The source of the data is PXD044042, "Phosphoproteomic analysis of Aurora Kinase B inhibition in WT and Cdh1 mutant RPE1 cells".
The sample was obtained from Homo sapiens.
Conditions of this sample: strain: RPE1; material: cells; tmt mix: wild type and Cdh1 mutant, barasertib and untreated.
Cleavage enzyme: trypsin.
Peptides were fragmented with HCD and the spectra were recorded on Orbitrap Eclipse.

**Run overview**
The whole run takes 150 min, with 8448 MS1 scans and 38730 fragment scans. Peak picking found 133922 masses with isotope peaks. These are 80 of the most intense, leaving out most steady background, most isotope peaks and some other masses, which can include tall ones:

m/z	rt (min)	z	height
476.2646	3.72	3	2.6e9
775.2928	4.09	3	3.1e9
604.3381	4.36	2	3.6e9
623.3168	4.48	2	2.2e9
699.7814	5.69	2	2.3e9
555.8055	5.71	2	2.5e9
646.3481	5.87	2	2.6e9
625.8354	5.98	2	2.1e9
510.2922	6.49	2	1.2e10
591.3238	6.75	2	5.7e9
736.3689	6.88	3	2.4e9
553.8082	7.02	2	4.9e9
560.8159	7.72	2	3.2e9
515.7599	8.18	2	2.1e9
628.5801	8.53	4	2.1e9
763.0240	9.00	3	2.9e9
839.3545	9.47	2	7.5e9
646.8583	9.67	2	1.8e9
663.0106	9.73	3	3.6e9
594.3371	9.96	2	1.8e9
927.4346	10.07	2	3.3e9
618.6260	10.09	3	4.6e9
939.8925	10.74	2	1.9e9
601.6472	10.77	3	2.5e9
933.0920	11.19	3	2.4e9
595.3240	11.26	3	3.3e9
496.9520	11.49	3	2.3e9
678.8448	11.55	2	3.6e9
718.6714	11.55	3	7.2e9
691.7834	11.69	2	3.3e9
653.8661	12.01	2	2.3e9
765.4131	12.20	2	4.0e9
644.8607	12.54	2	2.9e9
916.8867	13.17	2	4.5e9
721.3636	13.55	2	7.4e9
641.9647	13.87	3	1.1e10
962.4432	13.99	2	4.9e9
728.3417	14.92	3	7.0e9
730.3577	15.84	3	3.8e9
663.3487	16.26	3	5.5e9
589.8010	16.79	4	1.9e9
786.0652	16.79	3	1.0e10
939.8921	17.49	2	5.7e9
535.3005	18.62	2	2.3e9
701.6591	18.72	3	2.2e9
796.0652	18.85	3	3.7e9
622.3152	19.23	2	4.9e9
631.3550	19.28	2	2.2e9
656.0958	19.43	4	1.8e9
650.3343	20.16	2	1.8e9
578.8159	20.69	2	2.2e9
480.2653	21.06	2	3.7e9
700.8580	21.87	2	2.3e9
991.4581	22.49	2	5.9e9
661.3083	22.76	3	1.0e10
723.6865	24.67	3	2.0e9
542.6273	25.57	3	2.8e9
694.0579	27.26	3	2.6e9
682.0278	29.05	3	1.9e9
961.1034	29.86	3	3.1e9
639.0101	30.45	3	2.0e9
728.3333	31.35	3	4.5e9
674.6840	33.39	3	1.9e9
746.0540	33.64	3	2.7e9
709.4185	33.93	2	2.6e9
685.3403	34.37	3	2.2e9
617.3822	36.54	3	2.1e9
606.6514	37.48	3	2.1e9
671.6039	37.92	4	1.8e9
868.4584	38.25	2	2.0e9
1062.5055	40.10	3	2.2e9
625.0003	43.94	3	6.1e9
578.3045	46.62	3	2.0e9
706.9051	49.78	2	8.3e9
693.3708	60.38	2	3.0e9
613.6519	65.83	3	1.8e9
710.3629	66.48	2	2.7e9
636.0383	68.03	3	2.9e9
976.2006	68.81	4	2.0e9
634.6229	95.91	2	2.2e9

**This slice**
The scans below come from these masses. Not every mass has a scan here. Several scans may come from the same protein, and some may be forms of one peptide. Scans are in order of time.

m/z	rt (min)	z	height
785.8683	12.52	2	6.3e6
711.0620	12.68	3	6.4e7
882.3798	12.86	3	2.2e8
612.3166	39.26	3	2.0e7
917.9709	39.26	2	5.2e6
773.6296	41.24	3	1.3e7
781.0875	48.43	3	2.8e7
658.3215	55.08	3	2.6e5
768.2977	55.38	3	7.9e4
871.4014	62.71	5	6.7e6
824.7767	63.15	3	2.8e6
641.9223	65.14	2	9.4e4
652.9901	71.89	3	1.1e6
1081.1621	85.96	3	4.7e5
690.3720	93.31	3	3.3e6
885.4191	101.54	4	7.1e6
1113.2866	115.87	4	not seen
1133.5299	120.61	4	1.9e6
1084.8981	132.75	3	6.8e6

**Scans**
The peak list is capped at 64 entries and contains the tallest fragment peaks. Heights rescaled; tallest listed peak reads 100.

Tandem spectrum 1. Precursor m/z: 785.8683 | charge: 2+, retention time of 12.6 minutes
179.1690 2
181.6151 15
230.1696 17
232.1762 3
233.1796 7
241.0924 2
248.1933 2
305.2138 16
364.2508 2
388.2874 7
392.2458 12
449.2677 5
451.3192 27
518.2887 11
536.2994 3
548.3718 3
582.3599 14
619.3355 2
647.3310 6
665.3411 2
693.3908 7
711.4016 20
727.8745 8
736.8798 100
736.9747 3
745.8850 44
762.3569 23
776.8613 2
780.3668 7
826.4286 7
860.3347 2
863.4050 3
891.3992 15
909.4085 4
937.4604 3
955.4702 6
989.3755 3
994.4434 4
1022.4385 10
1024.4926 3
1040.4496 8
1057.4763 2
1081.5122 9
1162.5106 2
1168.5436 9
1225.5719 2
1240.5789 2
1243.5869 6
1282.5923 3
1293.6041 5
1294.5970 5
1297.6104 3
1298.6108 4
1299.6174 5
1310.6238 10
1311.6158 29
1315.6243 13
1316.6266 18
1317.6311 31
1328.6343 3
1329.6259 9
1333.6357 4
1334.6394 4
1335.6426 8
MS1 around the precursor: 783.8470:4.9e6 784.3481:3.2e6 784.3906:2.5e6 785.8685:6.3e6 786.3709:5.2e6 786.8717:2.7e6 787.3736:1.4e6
Fragment ions: {"p-98^2": 736.8798, "y1": 451.3192, "b5-98": 762.3569, "y3": 711.4016, "cleaved tag": 305.2138, "b6-98": 891.3992, "y2": 582.3599, "b1": 392.2458, "b3-98": 518.2887, "b7-98": 1022.4385, "y7-98": 1081.5122, "y3-18": 693.3908, "y4": 826.4286, "b4-98": 647.3310, "y5": 955.4702, "b2": 449.2677, "y6-98": 1024.4926, "b6": 989.3755, "y5-18": 937.4604, "a1": 364.2508, "b5": 860.3347, "p-18^2": 776.8613}
Top candidate: [TMTpro]-SGS[Phospho]EDEMK[TMTpro]
ID confidence: 0.99

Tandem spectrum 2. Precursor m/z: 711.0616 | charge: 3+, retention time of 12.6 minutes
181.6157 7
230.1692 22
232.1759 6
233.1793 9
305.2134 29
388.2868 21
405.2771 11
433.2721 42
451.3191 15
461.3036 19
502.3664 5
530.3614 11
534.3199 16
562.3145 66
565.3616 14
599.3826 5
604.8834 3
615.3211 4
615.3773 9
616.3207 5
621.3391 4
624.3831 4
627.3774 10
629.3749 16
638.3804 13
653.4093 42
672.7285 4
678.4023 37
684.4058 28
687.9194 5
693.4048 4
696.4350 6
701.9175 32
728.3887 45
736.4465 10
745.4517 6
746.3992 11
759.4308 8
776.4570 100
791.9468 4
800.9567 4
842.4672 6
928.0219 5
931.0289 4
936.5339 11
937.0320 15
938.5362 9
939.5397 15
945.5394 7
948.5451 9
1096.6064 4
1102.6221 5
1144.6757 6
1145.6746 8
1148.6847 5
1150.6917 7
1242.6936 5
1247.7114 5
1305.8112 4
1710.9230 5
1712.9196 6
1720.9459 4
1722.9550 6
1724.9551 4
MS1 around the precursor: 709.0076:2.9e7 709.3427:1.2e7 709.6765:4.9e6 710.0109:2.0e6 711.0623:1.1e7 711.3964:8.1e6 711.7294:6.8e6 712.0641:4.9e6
Fragment ions: {"y4": 776.4570, "b2": 562.3145, "b4-98": 728.3887, "b1": 433.2721, "y6^2": 653.4093, "p-98^3": 678.4023, "cleaved tag": 305.2134, "b6-98^2": 629.3749, "a2": 534.3199, "y1": 451.3191, "y2": 565.3616, "PK[TMTpro] internal": 530.3614, "a1": 405.2771, "y8-98^2": 736.4465, "y4-17": 759.4308, "PK[TMTpro]-28 internal": 502.3664, "y7-98^2": 687.9194, "b9-98^2": 791.9468, "y6": 1305.8112, "y5^2": 604.8834}
Top candidate: [TMTpro]-QEPS[Phospho]PK[TMTpro]PNNK[TMTpro]
ID confidence: 0.99

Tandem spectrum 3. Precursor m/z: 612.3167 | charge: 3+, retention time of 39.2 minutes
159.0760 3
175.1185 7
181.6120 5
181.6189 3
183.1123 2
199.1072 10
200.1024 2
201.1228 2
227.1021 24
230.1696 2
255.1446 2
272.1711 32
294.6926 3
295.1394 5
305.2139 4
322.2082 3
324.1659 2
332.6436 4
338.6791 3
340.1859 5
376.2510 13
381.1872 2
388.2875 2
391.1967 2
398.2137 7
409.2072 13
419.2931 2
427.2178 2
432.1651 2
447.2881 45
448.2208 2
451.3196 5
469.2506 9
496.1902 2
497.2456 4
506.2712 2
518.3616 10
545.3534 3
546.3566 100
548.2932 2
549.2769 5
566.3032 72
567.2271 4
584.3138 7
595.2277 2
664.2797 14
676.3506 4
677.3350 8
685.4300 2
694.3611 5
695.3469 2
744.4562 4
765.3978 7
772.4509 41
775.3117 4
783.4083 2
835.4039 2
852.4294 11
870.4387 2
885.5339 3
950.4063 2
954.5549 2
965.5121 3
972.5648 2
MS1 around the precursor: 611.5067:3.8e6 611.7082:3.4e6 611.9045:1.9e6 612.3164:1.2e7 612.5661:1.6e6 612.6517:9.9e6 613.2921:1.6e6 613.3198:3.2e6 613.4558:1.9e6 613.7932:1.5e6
Fragment ions: {"b3": 546.3566, "y6-98": 566.3032, "b2": 447.2881, "b5": 772.4509, "y2": 272.1711, "PE internal": 227.1021, "y6": 664.2797, "b1": 376.2510, "y9-98": 852.4294, "PE-28 internal": 199.1072, "a3": 518.3616, "y5-98": 469.2506, "y1": 175.1185, "y8-98": 765.3978, "y4-98": 398.2137, "PEL internal": 340.1859, "y7-98": 694.3611, "y6^2": 332.6436, "a5": 744.4562, "cleaved tag": 305.2139, "y5": 567.2271, "y7-17": 775.3117, "SA internal": 159.0760, "y10-98": 965.5121, "b6": 885.5339, "LS-18 internal": 183.1123, "a2": 419.2931, "AQ internal": 200.1024, "b7-18": 954.5549, "y2-17": 255.1446, "LS internal": 201.1228, "y4": 496.1902, "b7": 972.5648, "PELS internal": 427.2178, "y9": 950.4063}
Top candidate: [TMTpro]-AAVPELSAQPAGS[Phospho]PR
ID confidence: 0.99

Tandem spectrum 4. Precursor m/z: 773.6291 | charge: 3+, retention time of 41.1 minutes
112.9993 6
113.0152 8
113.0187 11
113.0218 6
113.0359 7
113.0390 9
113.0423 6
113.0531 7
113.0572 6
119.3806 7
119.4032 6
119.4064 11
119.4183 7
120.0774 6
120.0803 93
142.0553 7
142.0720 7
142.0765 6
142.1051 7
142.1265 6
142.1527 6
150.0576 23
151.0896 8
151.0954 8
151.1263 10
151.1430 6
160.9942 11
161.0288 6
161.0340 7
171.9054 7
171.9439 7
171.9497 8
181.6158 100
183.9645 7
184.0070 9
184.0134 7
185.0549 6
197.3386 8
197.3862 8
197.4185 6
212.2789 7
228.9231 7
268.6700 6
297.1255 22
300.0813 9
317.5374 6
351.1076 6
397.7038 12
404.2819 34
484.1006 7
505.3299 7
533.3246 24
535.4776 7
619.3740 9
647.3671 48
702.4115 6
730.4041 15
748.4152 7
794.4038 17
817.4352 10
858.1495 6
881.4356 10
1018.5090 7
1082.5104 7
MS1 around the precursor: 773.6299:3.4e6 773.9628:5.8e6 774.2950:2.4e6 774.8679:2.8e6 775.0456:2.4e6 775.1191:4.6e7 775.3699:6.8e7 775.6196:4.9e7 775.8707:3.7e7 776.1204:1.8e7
Fragment ions: {"imm F": 120.0803, "b3": 647.3671, "b1": 404.2819, "b2": 533.3246, "y1": 150.0576, "y2": 297.1255, "b4": 794.4038, "b4-64": 730.4041, "b5": 881.4356, "b5-64": 817.4352, "a3": 619.3740, "a2": 505.3299, "b7-64": 1018.5090, "b7": 1082.5104}
Top candidate: [TMTpro]-VENM[Oxidation]SSNQDGNDS[Phospho]DEFM
ID confidence: 0.85
Not ruled out: [TMTpro]-VENM[Oxidation]SS[Phospho]NQDGNDSDEFM, probability 0.10
The fragments leave the site open.

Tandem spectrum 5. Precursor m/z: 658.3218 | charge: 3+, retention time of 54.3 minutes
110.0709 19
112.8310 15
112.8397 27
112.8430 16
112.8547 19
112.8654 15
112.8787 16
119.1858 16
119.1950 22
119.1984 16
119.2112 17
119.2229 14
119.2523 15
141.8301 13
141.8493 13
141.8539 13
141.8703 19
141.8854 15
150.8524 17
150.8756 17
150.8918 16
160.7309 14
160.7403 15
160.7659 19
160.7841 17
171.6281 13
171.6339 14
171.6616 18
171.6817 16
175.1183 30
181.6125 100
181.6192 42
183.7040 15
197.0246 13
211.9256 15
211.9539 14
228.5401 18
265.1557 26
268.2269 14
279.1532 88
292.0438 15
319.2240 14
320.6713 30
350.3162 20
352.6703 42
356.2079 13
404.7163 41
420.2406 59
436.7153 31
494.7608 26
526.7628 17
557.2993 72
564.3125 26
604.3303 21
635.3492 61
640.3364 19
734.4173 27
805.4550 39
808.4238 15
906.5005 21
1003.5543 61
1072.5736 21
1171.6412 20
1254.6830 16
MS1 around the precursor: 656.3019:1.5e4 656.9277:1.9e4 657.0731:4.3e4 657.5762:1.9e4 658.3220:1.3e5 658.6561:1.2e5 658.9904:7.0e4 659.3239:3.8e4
Fragment ions: {"b2^2": 279.1532, "b2": 557.2993, "y5": 635.3492, "y9": 1003.5543, "b1": 420.2406, "b3^2": 352.6703, "y7": 805.4550, "b5-98^2": 436.7153, "y1": 175.1183, "y6": 734.4173, "y4": 564.3125, "y10-98": 1072.5736, "y8": 906.5005, "y11-98": 1171.6412, "b3-64": 640.3364, "imm H": 110.0709}
Top candidate: [TMTpro]-DHM[Oxidation]VS[Phospho]PTAVAFLER
ID confidence: 0.99

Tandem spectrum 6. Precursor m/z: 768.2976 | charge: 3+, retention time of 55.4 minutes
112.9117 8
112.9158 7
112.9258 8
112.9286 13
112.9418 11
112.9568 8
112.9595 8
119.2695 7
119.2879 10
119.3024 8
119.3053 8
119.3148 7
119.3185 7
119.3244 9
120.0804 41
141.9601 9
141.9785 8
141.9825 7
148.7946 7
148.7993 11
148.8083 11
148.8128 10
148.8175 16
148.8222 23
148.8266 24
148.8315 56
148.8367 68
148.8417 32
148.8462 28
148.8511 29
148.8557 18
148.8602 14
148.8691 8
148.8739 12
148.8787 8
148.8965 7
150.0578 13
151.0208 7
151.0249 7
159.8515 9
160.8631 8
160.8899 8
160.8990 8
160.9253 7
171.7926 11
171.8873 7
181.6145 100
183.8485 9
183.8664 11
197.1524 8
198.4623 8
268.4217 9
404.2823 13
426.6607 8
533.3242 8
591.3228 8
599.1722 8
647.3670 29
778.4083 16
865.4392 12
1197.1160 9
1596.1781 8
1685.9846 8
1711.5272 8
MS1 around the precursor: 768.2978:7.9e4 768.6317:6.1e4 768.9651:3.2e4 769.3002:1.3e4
Relative to scan 4, this peptide measures about 15.99 Da lighter. The peaks in common include scan 4's b1, b2, b3 and y1. Moved by the same mass: that scan's b4 to 778.4083, b5 to 865.4392.
Fragment ions: {"imm F": 120.0804, "b3": 647.3670, "b4": 778.4083, "y1": 150.0578, "b1": 404.2823, "b5": 865.4392, "b2": 533.3242}
Top candidate: [TMTpro]-VENMSS[Phospho]NQDGNDSDEFM
ID confidence: 0.60
Not ruled out: [TMTpro]-VENMSSNQDGNDS[Phospho]DEFM, probability 0.25
The fragments leave the site open.

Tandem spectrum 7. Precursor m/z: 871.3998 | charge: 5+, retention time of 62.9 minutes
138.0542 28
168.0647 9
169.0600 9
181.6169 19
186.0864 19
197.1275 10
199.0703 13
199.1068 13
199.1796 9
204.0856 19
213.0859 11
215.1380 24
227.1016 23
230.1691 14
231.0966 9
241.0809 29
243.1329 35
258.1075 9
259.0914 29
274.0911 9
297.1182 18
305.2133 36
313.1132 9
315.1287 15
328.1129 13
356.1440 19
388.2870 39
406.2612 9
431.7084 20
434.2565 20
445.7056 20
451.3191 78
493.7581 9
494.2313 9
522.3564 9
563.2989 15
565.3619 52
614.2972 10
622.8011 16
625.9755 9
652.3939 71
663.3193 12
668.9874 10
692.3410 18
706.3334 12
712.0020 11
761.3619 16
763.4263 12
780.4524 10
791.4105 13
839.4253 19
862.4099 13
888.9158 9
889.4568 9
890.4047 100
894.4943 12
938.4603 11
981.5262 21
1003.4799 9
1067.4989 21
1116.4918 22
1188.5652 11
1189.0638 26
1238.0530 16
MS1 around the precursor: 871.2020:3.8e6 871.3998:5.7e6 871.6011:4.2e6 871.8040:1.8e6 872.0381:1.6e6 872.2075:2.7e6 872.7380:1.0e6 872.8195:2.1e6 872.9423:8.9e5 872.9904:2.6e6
Fragment ions: {"b5-98": 890.4047, "y1": 451.3191, "y3": 652.3939, "y2": 565.3619, "cleaved tag": 305.2133, "b7-98": 1116.4918, "y6": 981.5262, "b1": 434.2565, "EPE internal": 356.1440, "b9-98^2": 839.4253, "EGQ-18 internal": 297.1182, "b3": 692.3410, "b4-98": 761.3619, "EGQ internal": 315.1287, "b2": 563.2989, "y5": 894.4943, "y4-17": 763.4263, "y4": 780.4524, "a1": 406.2612}
Top candidate: [TMTpro]-EEES[Phospho]EPEEK[TMTpro]S[Phospho]EEEIEIIEGQEESNQSNK[TMTpro] as its M+2 isotope
ID confidence: 0.95

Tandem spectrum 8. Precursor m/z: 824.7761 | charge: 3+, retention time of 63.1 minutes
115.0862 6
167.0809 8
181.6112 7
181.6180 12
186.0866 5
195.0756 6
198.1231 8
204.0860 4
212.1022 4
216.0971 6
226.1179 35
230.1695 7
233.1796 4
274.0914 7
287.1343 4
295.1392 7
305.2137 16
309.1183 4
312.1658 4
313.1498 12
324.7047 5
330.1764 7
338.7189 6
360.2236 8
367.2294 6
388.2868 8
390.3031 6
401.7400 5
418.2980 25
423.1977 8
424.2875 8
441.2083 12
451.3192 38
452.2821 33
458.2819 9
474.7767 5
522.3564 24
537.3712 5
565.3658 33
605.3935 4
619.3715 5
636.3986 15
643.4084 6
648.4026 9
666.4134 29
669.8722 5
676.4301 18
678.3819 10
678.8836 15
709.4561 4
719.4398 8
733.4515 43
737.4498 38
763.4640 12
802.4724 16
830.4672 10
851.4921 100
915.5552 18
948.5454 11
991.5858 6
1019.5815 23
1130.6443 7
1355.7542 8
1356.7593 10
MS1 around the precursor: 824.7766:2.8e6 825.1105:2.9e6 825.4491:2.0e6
Fragment ions: {"b5": 851.4921, "y4": 733.4515, "b4": 737.4498, "y1": 451.3192, "PQ internal": 226.1179, "b1": 452.2821, "b2": 565.3658, "b3": 666.4134, "y2": 522.3564, "b7": 1019.5815, "y6-98": 915.5552, "cleaved tag": 305.2137, "y5-98": 802.4724, "y3": 636.3986, "y10-98^2 isotope": 678.8836, "PQS internal": 313.1498, "PQSQ internal": 441.2083, "b6": 948.5454, "y10-98^2": 678.3819, "y10-98 isotope": 1356.7593, "y6-98^2": 458.2819, "b3-18": 648.4026, "y10-98": 1355.7542, "a1": 424.2875, "PQ-28 internal": 198.1231, "b4-18": 719.4398, "PQS-18 internal": 295.1392, "y8-98": 1130.6443, "a7": 991.5858, "QS internal": 216.0971, "y4^2": 367.2294, "y5-98^2": 401.7400, "a2": 537.3712, "y3-17": 619.3715, "AN internal": 186.0866, "TAN internal": 287.1343, "NP internal": 212.1022, "a4": 709.4561}
Top candidate: [TMTpro]-FITANPAPQSQLS[Phospho]PNAK[TMTpro]
ID confidence: 0.99

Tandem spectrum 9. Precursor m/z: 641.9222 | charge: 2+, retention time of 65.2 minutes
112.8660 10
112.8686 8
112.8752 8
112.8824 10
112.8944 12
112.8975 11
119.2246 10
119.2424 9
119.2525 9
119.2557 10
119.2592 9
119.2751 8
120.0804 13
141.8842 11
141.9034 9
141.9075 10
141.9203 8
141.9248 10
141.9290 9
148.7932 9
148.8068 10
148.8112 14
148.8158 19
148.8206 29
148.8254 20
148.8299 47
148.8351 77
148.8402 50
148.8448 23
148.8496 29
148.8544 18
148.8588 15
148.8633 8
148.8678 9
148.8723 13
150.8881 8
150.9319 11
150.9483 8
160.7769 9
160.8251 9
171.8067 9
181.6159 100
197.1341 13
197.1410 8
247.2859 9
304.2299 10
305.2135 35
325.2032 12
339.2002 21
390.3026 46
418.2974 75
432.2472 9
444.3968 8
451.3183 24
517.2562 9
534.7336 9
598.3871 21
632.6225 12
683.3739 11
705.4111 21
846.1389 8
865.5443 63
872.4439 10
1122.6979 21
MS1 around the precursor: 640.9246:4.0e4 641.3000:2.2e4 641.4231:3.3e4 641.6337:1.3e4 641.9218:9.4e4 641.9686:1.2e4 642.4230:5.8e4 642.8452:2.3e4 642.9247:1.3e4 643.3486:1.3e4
Fragment ions: {"b1": 418.2974, "y7": 865.5443, "a1": 390.3026, "cleaved tag": 305.2135}
Top candidate: [TMTpro]-LIRPRAPR
ID confidence: 0.60

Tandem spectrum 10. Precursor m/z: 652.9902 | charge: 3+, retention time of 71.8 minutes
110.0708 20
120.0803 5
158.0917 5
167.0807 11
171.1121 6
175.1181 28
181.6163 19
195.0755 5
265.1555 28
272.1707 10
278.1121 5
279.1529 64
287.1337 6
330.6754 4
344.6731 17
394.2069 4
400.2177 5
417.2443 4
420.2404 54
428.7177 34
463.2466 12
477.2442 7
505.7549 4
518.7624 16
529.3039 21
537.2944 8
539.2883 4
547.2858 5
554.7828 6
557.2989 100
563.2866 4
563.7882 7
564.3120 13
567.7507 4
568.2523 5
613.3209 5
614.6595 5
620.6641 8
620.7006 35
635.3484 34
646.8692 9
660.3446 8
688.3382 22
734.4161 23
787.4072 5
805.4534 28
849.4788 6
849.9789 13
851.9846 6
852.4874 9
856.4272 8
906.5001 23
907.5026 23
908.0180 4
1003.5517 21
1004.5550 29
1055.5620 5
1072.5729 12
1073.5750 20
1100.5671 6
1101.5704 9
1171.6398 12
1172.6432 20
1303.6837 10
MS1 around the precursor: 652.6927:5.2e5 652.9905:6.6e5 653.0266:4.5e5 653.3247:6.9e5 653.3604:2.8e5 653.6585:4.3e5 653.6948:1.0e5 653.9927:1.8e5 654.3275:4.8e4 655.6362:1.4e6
Compared with scan 5, this peptide measures about 15.99 Da lighter. The peaks in common include that scan's b2^2, y1, y4, y5, y6, y7, y8 and y9. Moved by the same mass, divided by the ion's charge: that scan's b3^2 to 344.6731.
Fragment ions: {"b2": 557.2989, "b2^2": 279.1529, "b1": 420.2404, "y5": 635.3484, "b5-98^2": 428.7177, "y7": 805.4534, "y1": 175.1181, "y8 isotope": 907.5026, "y8": 906.5001, "y6": 734.4161, "b3": 688.3382, "a2": 529.3039, "y9": 1003.5517, "imm H": 110.0708, "b3^2": 344.6731, "y4": 564.3120, "y11-98": 1171.6398, "y10-98": 1072.5729, "a3": 660.3446, "b5-98": 856.4272, "b6-98^2": 477.2442, "AV internal": 171.1121, "y2-17": 287.1337, "imm F": 120.0803, "b4": 787.4072, "b7-18^2 isotope": 568.2523, "y3-17": 400.2177, "y1-17": 158.0917, "y4-17": 547.2858, "b8-98^2": 563.2866, "b7-18^2": 567.7507, "b2-18": 539.2883, "y3": 417.2443, "b4^2": 394.2069}
Top candidate: [TMTpro]-DHMVS[Phospho]PTAVAFLER
ID confidence: 0.99

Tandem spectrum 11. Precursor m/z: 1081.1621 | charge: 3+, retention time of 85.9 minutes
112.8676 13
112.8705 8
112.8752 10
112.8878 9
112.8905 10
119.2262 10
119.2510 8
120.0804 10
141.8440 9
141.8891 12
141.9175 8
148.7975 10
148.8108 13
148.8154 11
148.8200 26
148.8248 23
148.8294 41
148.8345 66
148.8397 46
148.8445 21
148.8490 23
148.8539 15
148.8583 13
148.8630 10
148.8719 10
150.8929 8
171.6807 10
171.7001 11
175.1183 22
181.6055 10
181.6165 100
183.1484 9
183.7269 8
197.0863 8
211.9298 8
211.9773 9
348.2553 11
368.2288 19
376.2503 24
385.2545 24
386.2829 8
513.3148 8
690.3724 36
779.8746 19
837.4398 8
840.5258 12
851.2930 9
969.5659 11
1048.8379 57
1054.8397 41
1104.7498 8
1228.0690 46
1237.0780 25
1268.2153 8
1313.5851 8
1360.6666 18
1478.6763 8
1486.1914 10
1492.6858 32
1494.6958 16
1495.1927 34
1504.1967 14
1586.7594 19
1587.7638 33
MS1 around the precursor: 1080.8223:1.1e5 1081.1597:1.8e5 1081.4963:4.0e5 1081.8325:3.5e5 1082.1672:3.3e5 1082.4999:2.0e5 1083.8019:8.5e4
Fragment ions: {"b4": 690.3724, "y13 isotope": 1587.7638, "y3": 385.2545, "b1": 376.2503, "y1": 175.1183, "y13": 1586.7594, "y3-17": 368.2288, "y11": 1360.6666, "y7": 840.5258, "y8": 969.5659, "a1": 348.2553, "imm F": 120.0804, "y4": 513.3148, "b5": 837.4398}
Top candidate: [TMTpro]-AAQDFFSTC[Carbamidomethyl]RS[Phospho]PEAC[Carbamidomethyl]C[Carbamidomethyl]ELTLQPLR
ID confidence: 0.45
Not ruled out: [TMTpro]-AAQDFFS[Phospho]TC[Carbamidomethyl]RSPEAC[Carbamidomethyl]C[Carbamidomethyl]ELTLQPLR, probability 0.30; [TMTpro]-AAQDFFST[Phospho]C[Carbamidomethyl]RSPEAC[Carbamidomethyl]C[Carbamidomethyl]ELTLQPLR, probability 0.10
The fragments leave the site open.

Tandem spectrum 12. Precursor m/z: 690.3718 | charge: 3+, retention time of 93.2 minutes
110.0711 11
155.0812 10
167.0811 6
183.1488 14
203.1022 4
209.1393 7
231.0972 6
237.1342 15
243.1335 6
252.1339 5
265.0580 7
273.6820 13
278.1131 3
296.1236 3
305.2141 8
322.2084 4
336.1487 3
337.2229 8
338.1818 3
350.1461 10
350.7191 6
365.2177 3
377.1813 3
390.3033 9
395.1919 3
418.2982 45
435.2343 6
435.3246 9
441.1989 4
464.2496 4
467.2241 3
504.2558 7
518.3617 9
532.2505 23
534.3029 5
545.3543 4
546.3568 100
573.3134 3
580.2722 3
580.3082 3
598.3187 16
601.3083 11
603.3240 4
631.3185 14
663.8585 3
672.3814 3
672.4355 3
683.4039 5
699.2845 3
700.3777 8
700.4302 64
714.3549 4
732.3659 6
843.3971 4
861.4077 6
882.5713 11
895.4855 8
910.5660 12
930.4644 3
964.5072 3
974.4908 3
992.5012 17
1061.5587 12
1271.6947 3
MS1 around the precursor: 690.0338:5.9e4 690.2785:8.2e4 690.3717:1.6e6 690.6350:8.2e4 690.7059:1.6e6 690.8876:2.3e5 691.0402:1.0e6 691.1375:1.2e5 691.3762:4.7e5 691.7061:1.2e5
Fragment ions: {"b2": 546.3568, "b4": 700.4302, "b1": 418.2982, "y5": 598.3187, "VH internal": 237.1342, "y10-98": 1061.5587, "b6": 910.5660, "a6": 882.5713, "imm H": 110.0711, "PG internal": 155.0812, "a2": 518.3617, "a1": 390.3033, "cleaved tag": 305.2141, "y8": 895.4855, "VH-28 internal": 209.1393, "PS[Phospho] internal": 265.0580, "TE internal": 231.0972, "y2-18": 243.1335, "PTVH internal": 435.2343, "PGP internal": 252.1339, "PTVHV internal": 534.3029, "b4-17": 683.4039, "TE-28 internal": 203.1022, "TVH internal": 338.1818, "HVTE internal": 467.2241, "a4": 672.4355, "PS[Phospho]PTVH internal": 699.2845, "y9-98": 964.5072, "PGPL internal": 365.2177, "y5-18": 580.3082, "y10^2": 580.2722}
Top candidate: [TMTpro]-LQPGPLPS[Phospho]PTVHVTEL
ID confidence: 0.98

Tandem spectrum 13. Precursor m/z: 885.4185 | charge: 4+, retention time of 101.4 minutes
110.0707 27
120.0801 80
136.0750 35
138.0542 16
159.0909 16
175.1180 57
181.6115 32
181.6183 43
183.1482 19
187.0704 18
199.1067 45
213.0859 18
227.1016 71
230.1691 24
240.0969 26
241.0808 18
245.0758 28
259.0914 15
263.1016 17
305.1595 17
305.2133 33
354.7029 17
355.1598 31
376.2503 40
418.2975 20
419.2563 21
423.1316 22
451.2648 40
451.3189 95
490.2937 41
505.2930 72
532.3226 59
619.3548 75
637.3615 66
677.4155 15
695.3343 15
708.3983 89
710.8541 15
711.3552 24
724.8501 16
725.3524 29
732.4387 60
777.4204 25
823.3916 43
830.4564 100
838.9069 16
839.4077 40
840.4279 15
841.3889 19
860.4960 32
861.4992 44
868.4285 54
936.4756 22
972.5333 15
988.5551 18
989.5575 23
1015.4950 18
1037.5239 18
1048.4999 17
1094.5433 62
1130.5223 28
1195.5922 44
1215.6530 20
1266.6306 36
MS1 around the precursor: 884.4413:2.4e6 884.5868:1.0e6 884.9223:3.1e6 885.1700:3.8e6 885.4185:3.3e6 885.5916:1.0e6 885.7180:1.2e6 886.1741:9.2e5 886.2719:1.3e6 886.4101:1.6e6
Fragment ions: -
Top candidate: no peptide assigned

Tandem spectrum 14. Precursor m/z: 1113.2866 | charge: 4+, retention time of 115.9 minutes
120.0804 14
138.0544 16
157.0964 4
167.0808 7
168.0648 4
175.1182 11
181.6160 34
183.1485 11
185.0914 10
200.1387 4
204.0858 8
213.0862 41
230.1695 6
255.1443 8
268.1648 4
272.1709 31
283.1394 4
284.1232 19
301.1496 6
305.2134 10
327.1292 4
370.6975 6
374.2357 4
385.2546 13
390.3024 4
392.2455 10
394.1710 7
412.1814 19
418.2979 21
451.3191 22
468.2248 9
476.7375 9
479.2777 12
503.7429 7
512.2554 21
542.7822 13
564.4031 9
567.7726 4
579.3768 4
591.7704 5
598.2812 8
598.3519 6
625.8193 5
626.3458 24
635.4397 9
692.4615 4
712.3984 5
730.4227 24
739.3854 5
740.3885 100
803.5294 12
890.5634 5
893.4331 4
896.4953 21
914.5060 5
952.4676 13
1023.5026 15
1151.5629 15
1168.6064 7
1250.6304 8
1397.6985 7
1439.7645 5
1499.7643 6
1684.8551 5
Fragment ions: {"b4": 740.3885, "PD internal": 213.0862, "y2": 272.1709, "y6": 730.4227, "b3": 626.3458, "y8-18": 896.4953, "PDAQ internal": 412.1814, "PDA internal": 284.1232, "b7": 1023.5026, "b8": 1151.5629, "imm F": 120.0804, "y3": 385.2546, "b6": 952.4676, "b2": 479.2777, "y1": 175.1182, "cleaved tag": 305.2134, "SP internal": 185.0914, "b1": 392.2455, "b9": 1250.6304, "y2-17": 255.1443, "PIGSQD internal": 598.2812, "b10": 1397.6985, "SP-18 internal": 167.0808, "y11-98": 1168.6064, "y14-98": 1499.7643, "a3": 598.3519, "y8": 914.5060, "PIG internal": 268.1648, "NPD internal": 327.1292, "SP-28 internal": 157.0964}
Top candidate: [TMTpro]-SSFNPDAQVFVPIGSQDSSLSNSPSPSFGQS[Phospho]PSPTFIPR
ID confidence: 0.60
Not ruled out: [TMTpro]-SSFNPDAQVFVPIGSQDSSLSNSPSPSFGQSPS[Phospho]PTFIPR, probability 0.25
The fragments leave the site open.

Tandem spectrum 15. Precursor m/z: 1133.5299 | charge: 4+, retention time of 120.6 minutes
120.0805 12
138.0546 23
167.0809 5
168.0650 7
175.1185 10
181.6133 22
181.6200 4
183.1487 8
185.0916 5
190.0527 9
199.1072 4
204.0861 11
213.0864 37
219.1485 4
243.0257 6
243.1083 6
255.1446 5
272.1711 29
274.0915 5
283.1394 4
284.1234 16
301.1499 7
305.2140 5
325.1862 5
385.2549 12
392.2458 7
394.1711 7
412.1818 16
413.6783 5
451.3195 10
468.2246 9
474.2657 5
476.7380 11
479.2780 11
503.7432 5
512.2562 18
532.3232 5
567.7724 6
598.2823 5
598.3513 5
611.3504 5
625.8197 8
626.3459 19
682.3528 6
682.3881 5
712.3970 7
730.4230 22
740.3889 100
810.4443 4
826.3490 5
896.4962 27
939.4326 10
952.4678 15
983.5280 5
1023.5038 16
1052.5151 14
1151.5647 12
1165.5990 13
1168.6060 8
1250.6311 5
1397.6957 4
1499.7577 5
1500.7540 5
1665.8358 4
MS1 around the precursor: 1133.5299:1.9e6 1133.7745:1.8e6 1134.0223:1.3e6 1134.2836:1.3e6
Fragment ions: {"b4": 740.3889, "PD internal": 213.0864, "y2": 272.1711, "y8-98": 896.4962, "y6": 730.4230, "b3": 626.3459, "b7": 1023.5038, "PDA internal": 284.1234, "PDAQ internal": 412.1818, "b6": 952.4678, "b8": 1151.5647, "imm F": 120.0805, "y3": 385.2549, "b2": 479.2780, "y1": 175.1185, "y11-98": 1168.6060, "b1": 392.2458, "a4": 712.3970, "y2-17": 255.1446, "b9": 1250.6311, "SP-18 internal": 167.0809, "SP internal": 185.0916, "y9-98": 983.5280, "y14-98 isotope": 1500.7540, "y4": 532.3232, "cleaved tag": 305.2140, "y14-98": 1499.7577, "PIGSQD internal": 598.2823, "a3": 598.3513, "b10": 1397.6957, "PT internal": 199.1072}
Top candidate: [TMTpro]-SSFNPDAQVFVPIGSQDSSLSNSPS[Phospho]PSFGQSPS[Phospho]PTFIPR as its M+1 isotope
ID confidence: 0.30
Not ruled out: [TMTpro]-SSFNPDAQVFVPIGSQDSSLSNS[Phospho]PSPSFGQSPS[Phospho]PTFIPR as its M+1 isotope, probability 0.30; [TMTpro]-SSFNPDAQVFVPIGSQDSSLS[Phospho]NSPSPSFGQSPS[Phospho]PTFIPR as its M+1 isotope, probability 0.05; [TMTpro]-SSFNPDAQVFVPIGSQDS[Phospho]SLSNSPSPSFGQSPS[Phospho]PTFIPR as its M+1 isotope, probability 0.05
The fragments leave the site open.

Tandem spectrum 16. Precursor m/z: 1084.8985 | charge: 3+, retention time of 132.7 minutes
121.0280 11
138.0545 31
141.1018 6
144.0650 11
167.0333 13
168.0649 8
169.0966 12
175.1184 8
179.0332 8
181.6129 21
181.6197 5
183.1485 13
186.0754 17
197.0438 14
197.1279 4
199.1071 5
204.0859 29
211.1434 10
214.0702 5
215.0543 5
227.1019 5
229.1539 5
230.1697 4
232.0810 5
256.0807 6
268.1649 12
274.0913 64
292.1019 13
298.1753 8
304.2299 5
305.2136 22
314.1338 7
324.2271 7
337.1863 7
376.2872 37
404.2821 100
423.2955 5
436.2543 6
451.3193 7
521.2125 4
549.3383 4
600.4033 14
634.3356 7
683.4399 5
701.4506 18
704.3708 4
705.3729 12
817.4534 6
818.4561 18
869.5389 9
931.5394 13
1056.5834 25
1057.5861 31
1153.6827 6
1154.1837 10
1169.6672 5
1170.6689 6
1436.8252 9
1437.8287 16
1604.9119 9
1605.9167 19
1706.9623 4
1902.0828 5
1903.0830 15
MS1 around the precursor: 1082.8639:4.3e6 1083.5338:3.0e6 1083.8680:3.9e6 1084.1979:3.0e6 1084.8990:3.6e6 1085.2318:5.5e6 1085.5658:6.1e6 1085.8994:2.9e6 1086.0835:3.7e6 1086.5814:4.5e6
Fragment ions: -
Top candidate: unidentified

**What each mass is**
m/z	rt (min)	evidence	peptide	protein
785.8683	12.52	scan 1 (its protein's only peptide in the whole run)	[TMTpro]-SGS[Phospho]EDEMK[TMTpro]	CLGN (rests on one peptide)
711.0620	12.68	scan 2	[TMTpro]-QEPS[Phospho]PK[TMTpro]PNNK[TMTpro]	CPSF7
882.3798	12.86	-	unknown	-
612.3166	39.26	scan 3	[TMTpro]-AAVPELSAQPAGS[Phospho]PR	WTIP
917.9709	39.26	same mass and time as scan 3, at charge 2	[TMTpro]-AAVPELSAQPAGS[Phospho]PR	WTIP
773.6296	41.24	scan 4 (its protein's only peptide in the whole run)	[TMTpro]-VENM[Oxidation]SSNQDGNDS[Phospho]DEFM (site uncertain)	CCDC25 (rests on one peptide)
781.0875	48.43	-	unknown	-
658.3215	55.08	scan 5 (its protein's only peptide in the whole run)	[TMTpro]-DHM[Oxidation]VS[Phospho]PTAVAFLER	STX10 (rests on one peptide)
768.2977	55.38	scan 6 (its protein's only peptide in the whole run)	[TMTpro]-VENMSS[Phospho]NQDGNDSDEFM (site uncertain)	CCDC25 (rests on one peptide)
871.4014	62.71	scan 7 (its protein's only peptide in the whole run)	[TMTpro]-EEES[Phospho]EPEEK[TMTpro]S[Phospho]EEEIEIIEGQEESNQSNK[TMTpro] as its M+2 isotope	CLGN (rests on one peptide)
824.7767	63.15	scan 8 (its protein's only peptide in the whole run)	[TMTpro]-FITANPAPQSQLS[Phospho]PNAK[TMTpro]	TOB2 (rests on one peptide)
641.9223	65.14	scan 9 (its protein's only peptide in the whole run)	[TMTpro]-LIRPRAPR (uncertain)	GIMAP6, if the peptide is right (rests on one peptide)
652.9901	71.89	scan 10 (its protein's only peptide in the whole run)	[TMTpro]-DHMVS[Phospho]PTAVAFLER	STX10 (rests on one peptide)
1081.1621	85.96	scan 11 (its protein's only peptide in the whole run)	[TMTpro]-AAQDFFSTC[Carbamidomethyl]RS[Phospho]PEAC[Carbamidomethyl]C[Carbamidomethyl]ELTLQPLR (site uncertain)	UROD (rests on one peptide)
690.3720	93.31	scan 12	[TMTpro]-LQPGPLPS[Phospho]PTVHVTEL	WTIP
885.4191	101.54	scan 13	unknown	-
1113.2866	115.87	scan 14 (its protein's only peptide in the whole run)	[TMTpro]-SSFNPDAQVFVPIGSQDSSLSNSPSPSFGQS[Phospho]PSPTFIPR (site uncertain)	TOB2 (rests on one peptide)
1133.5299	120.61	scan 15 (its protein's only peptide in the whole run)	[TMTpro]-SSFNPDAQVFVPIGSQDSSLSNSPS[Phospho]PSFGQSPS[Phospho]PTFIPR as its M+1 isotope (only a guess)	TOB2, if the peptide is right (rests on one peptide)
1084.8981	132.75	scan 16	unknown	-

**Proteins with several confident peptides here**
- Scans 1 and 7: 2 peptides of Calmegin (CLGN, O14967). These scans cover residues 551-586 of its 610 residues.
- Scans 3 and 12: 2 peptides of Wilms tumor protein 1-interacting protein (WTIP, A6NIX2). These scans cover residues 76-90 and 415-430 of its 430 residues.
- Scans 8 and 14: 2 peptides of Protein Tob2 (TOB2, Q14106). These scans cover residues 131-169 and 242-258 of its 344 residues. Scan 15 may belong here too.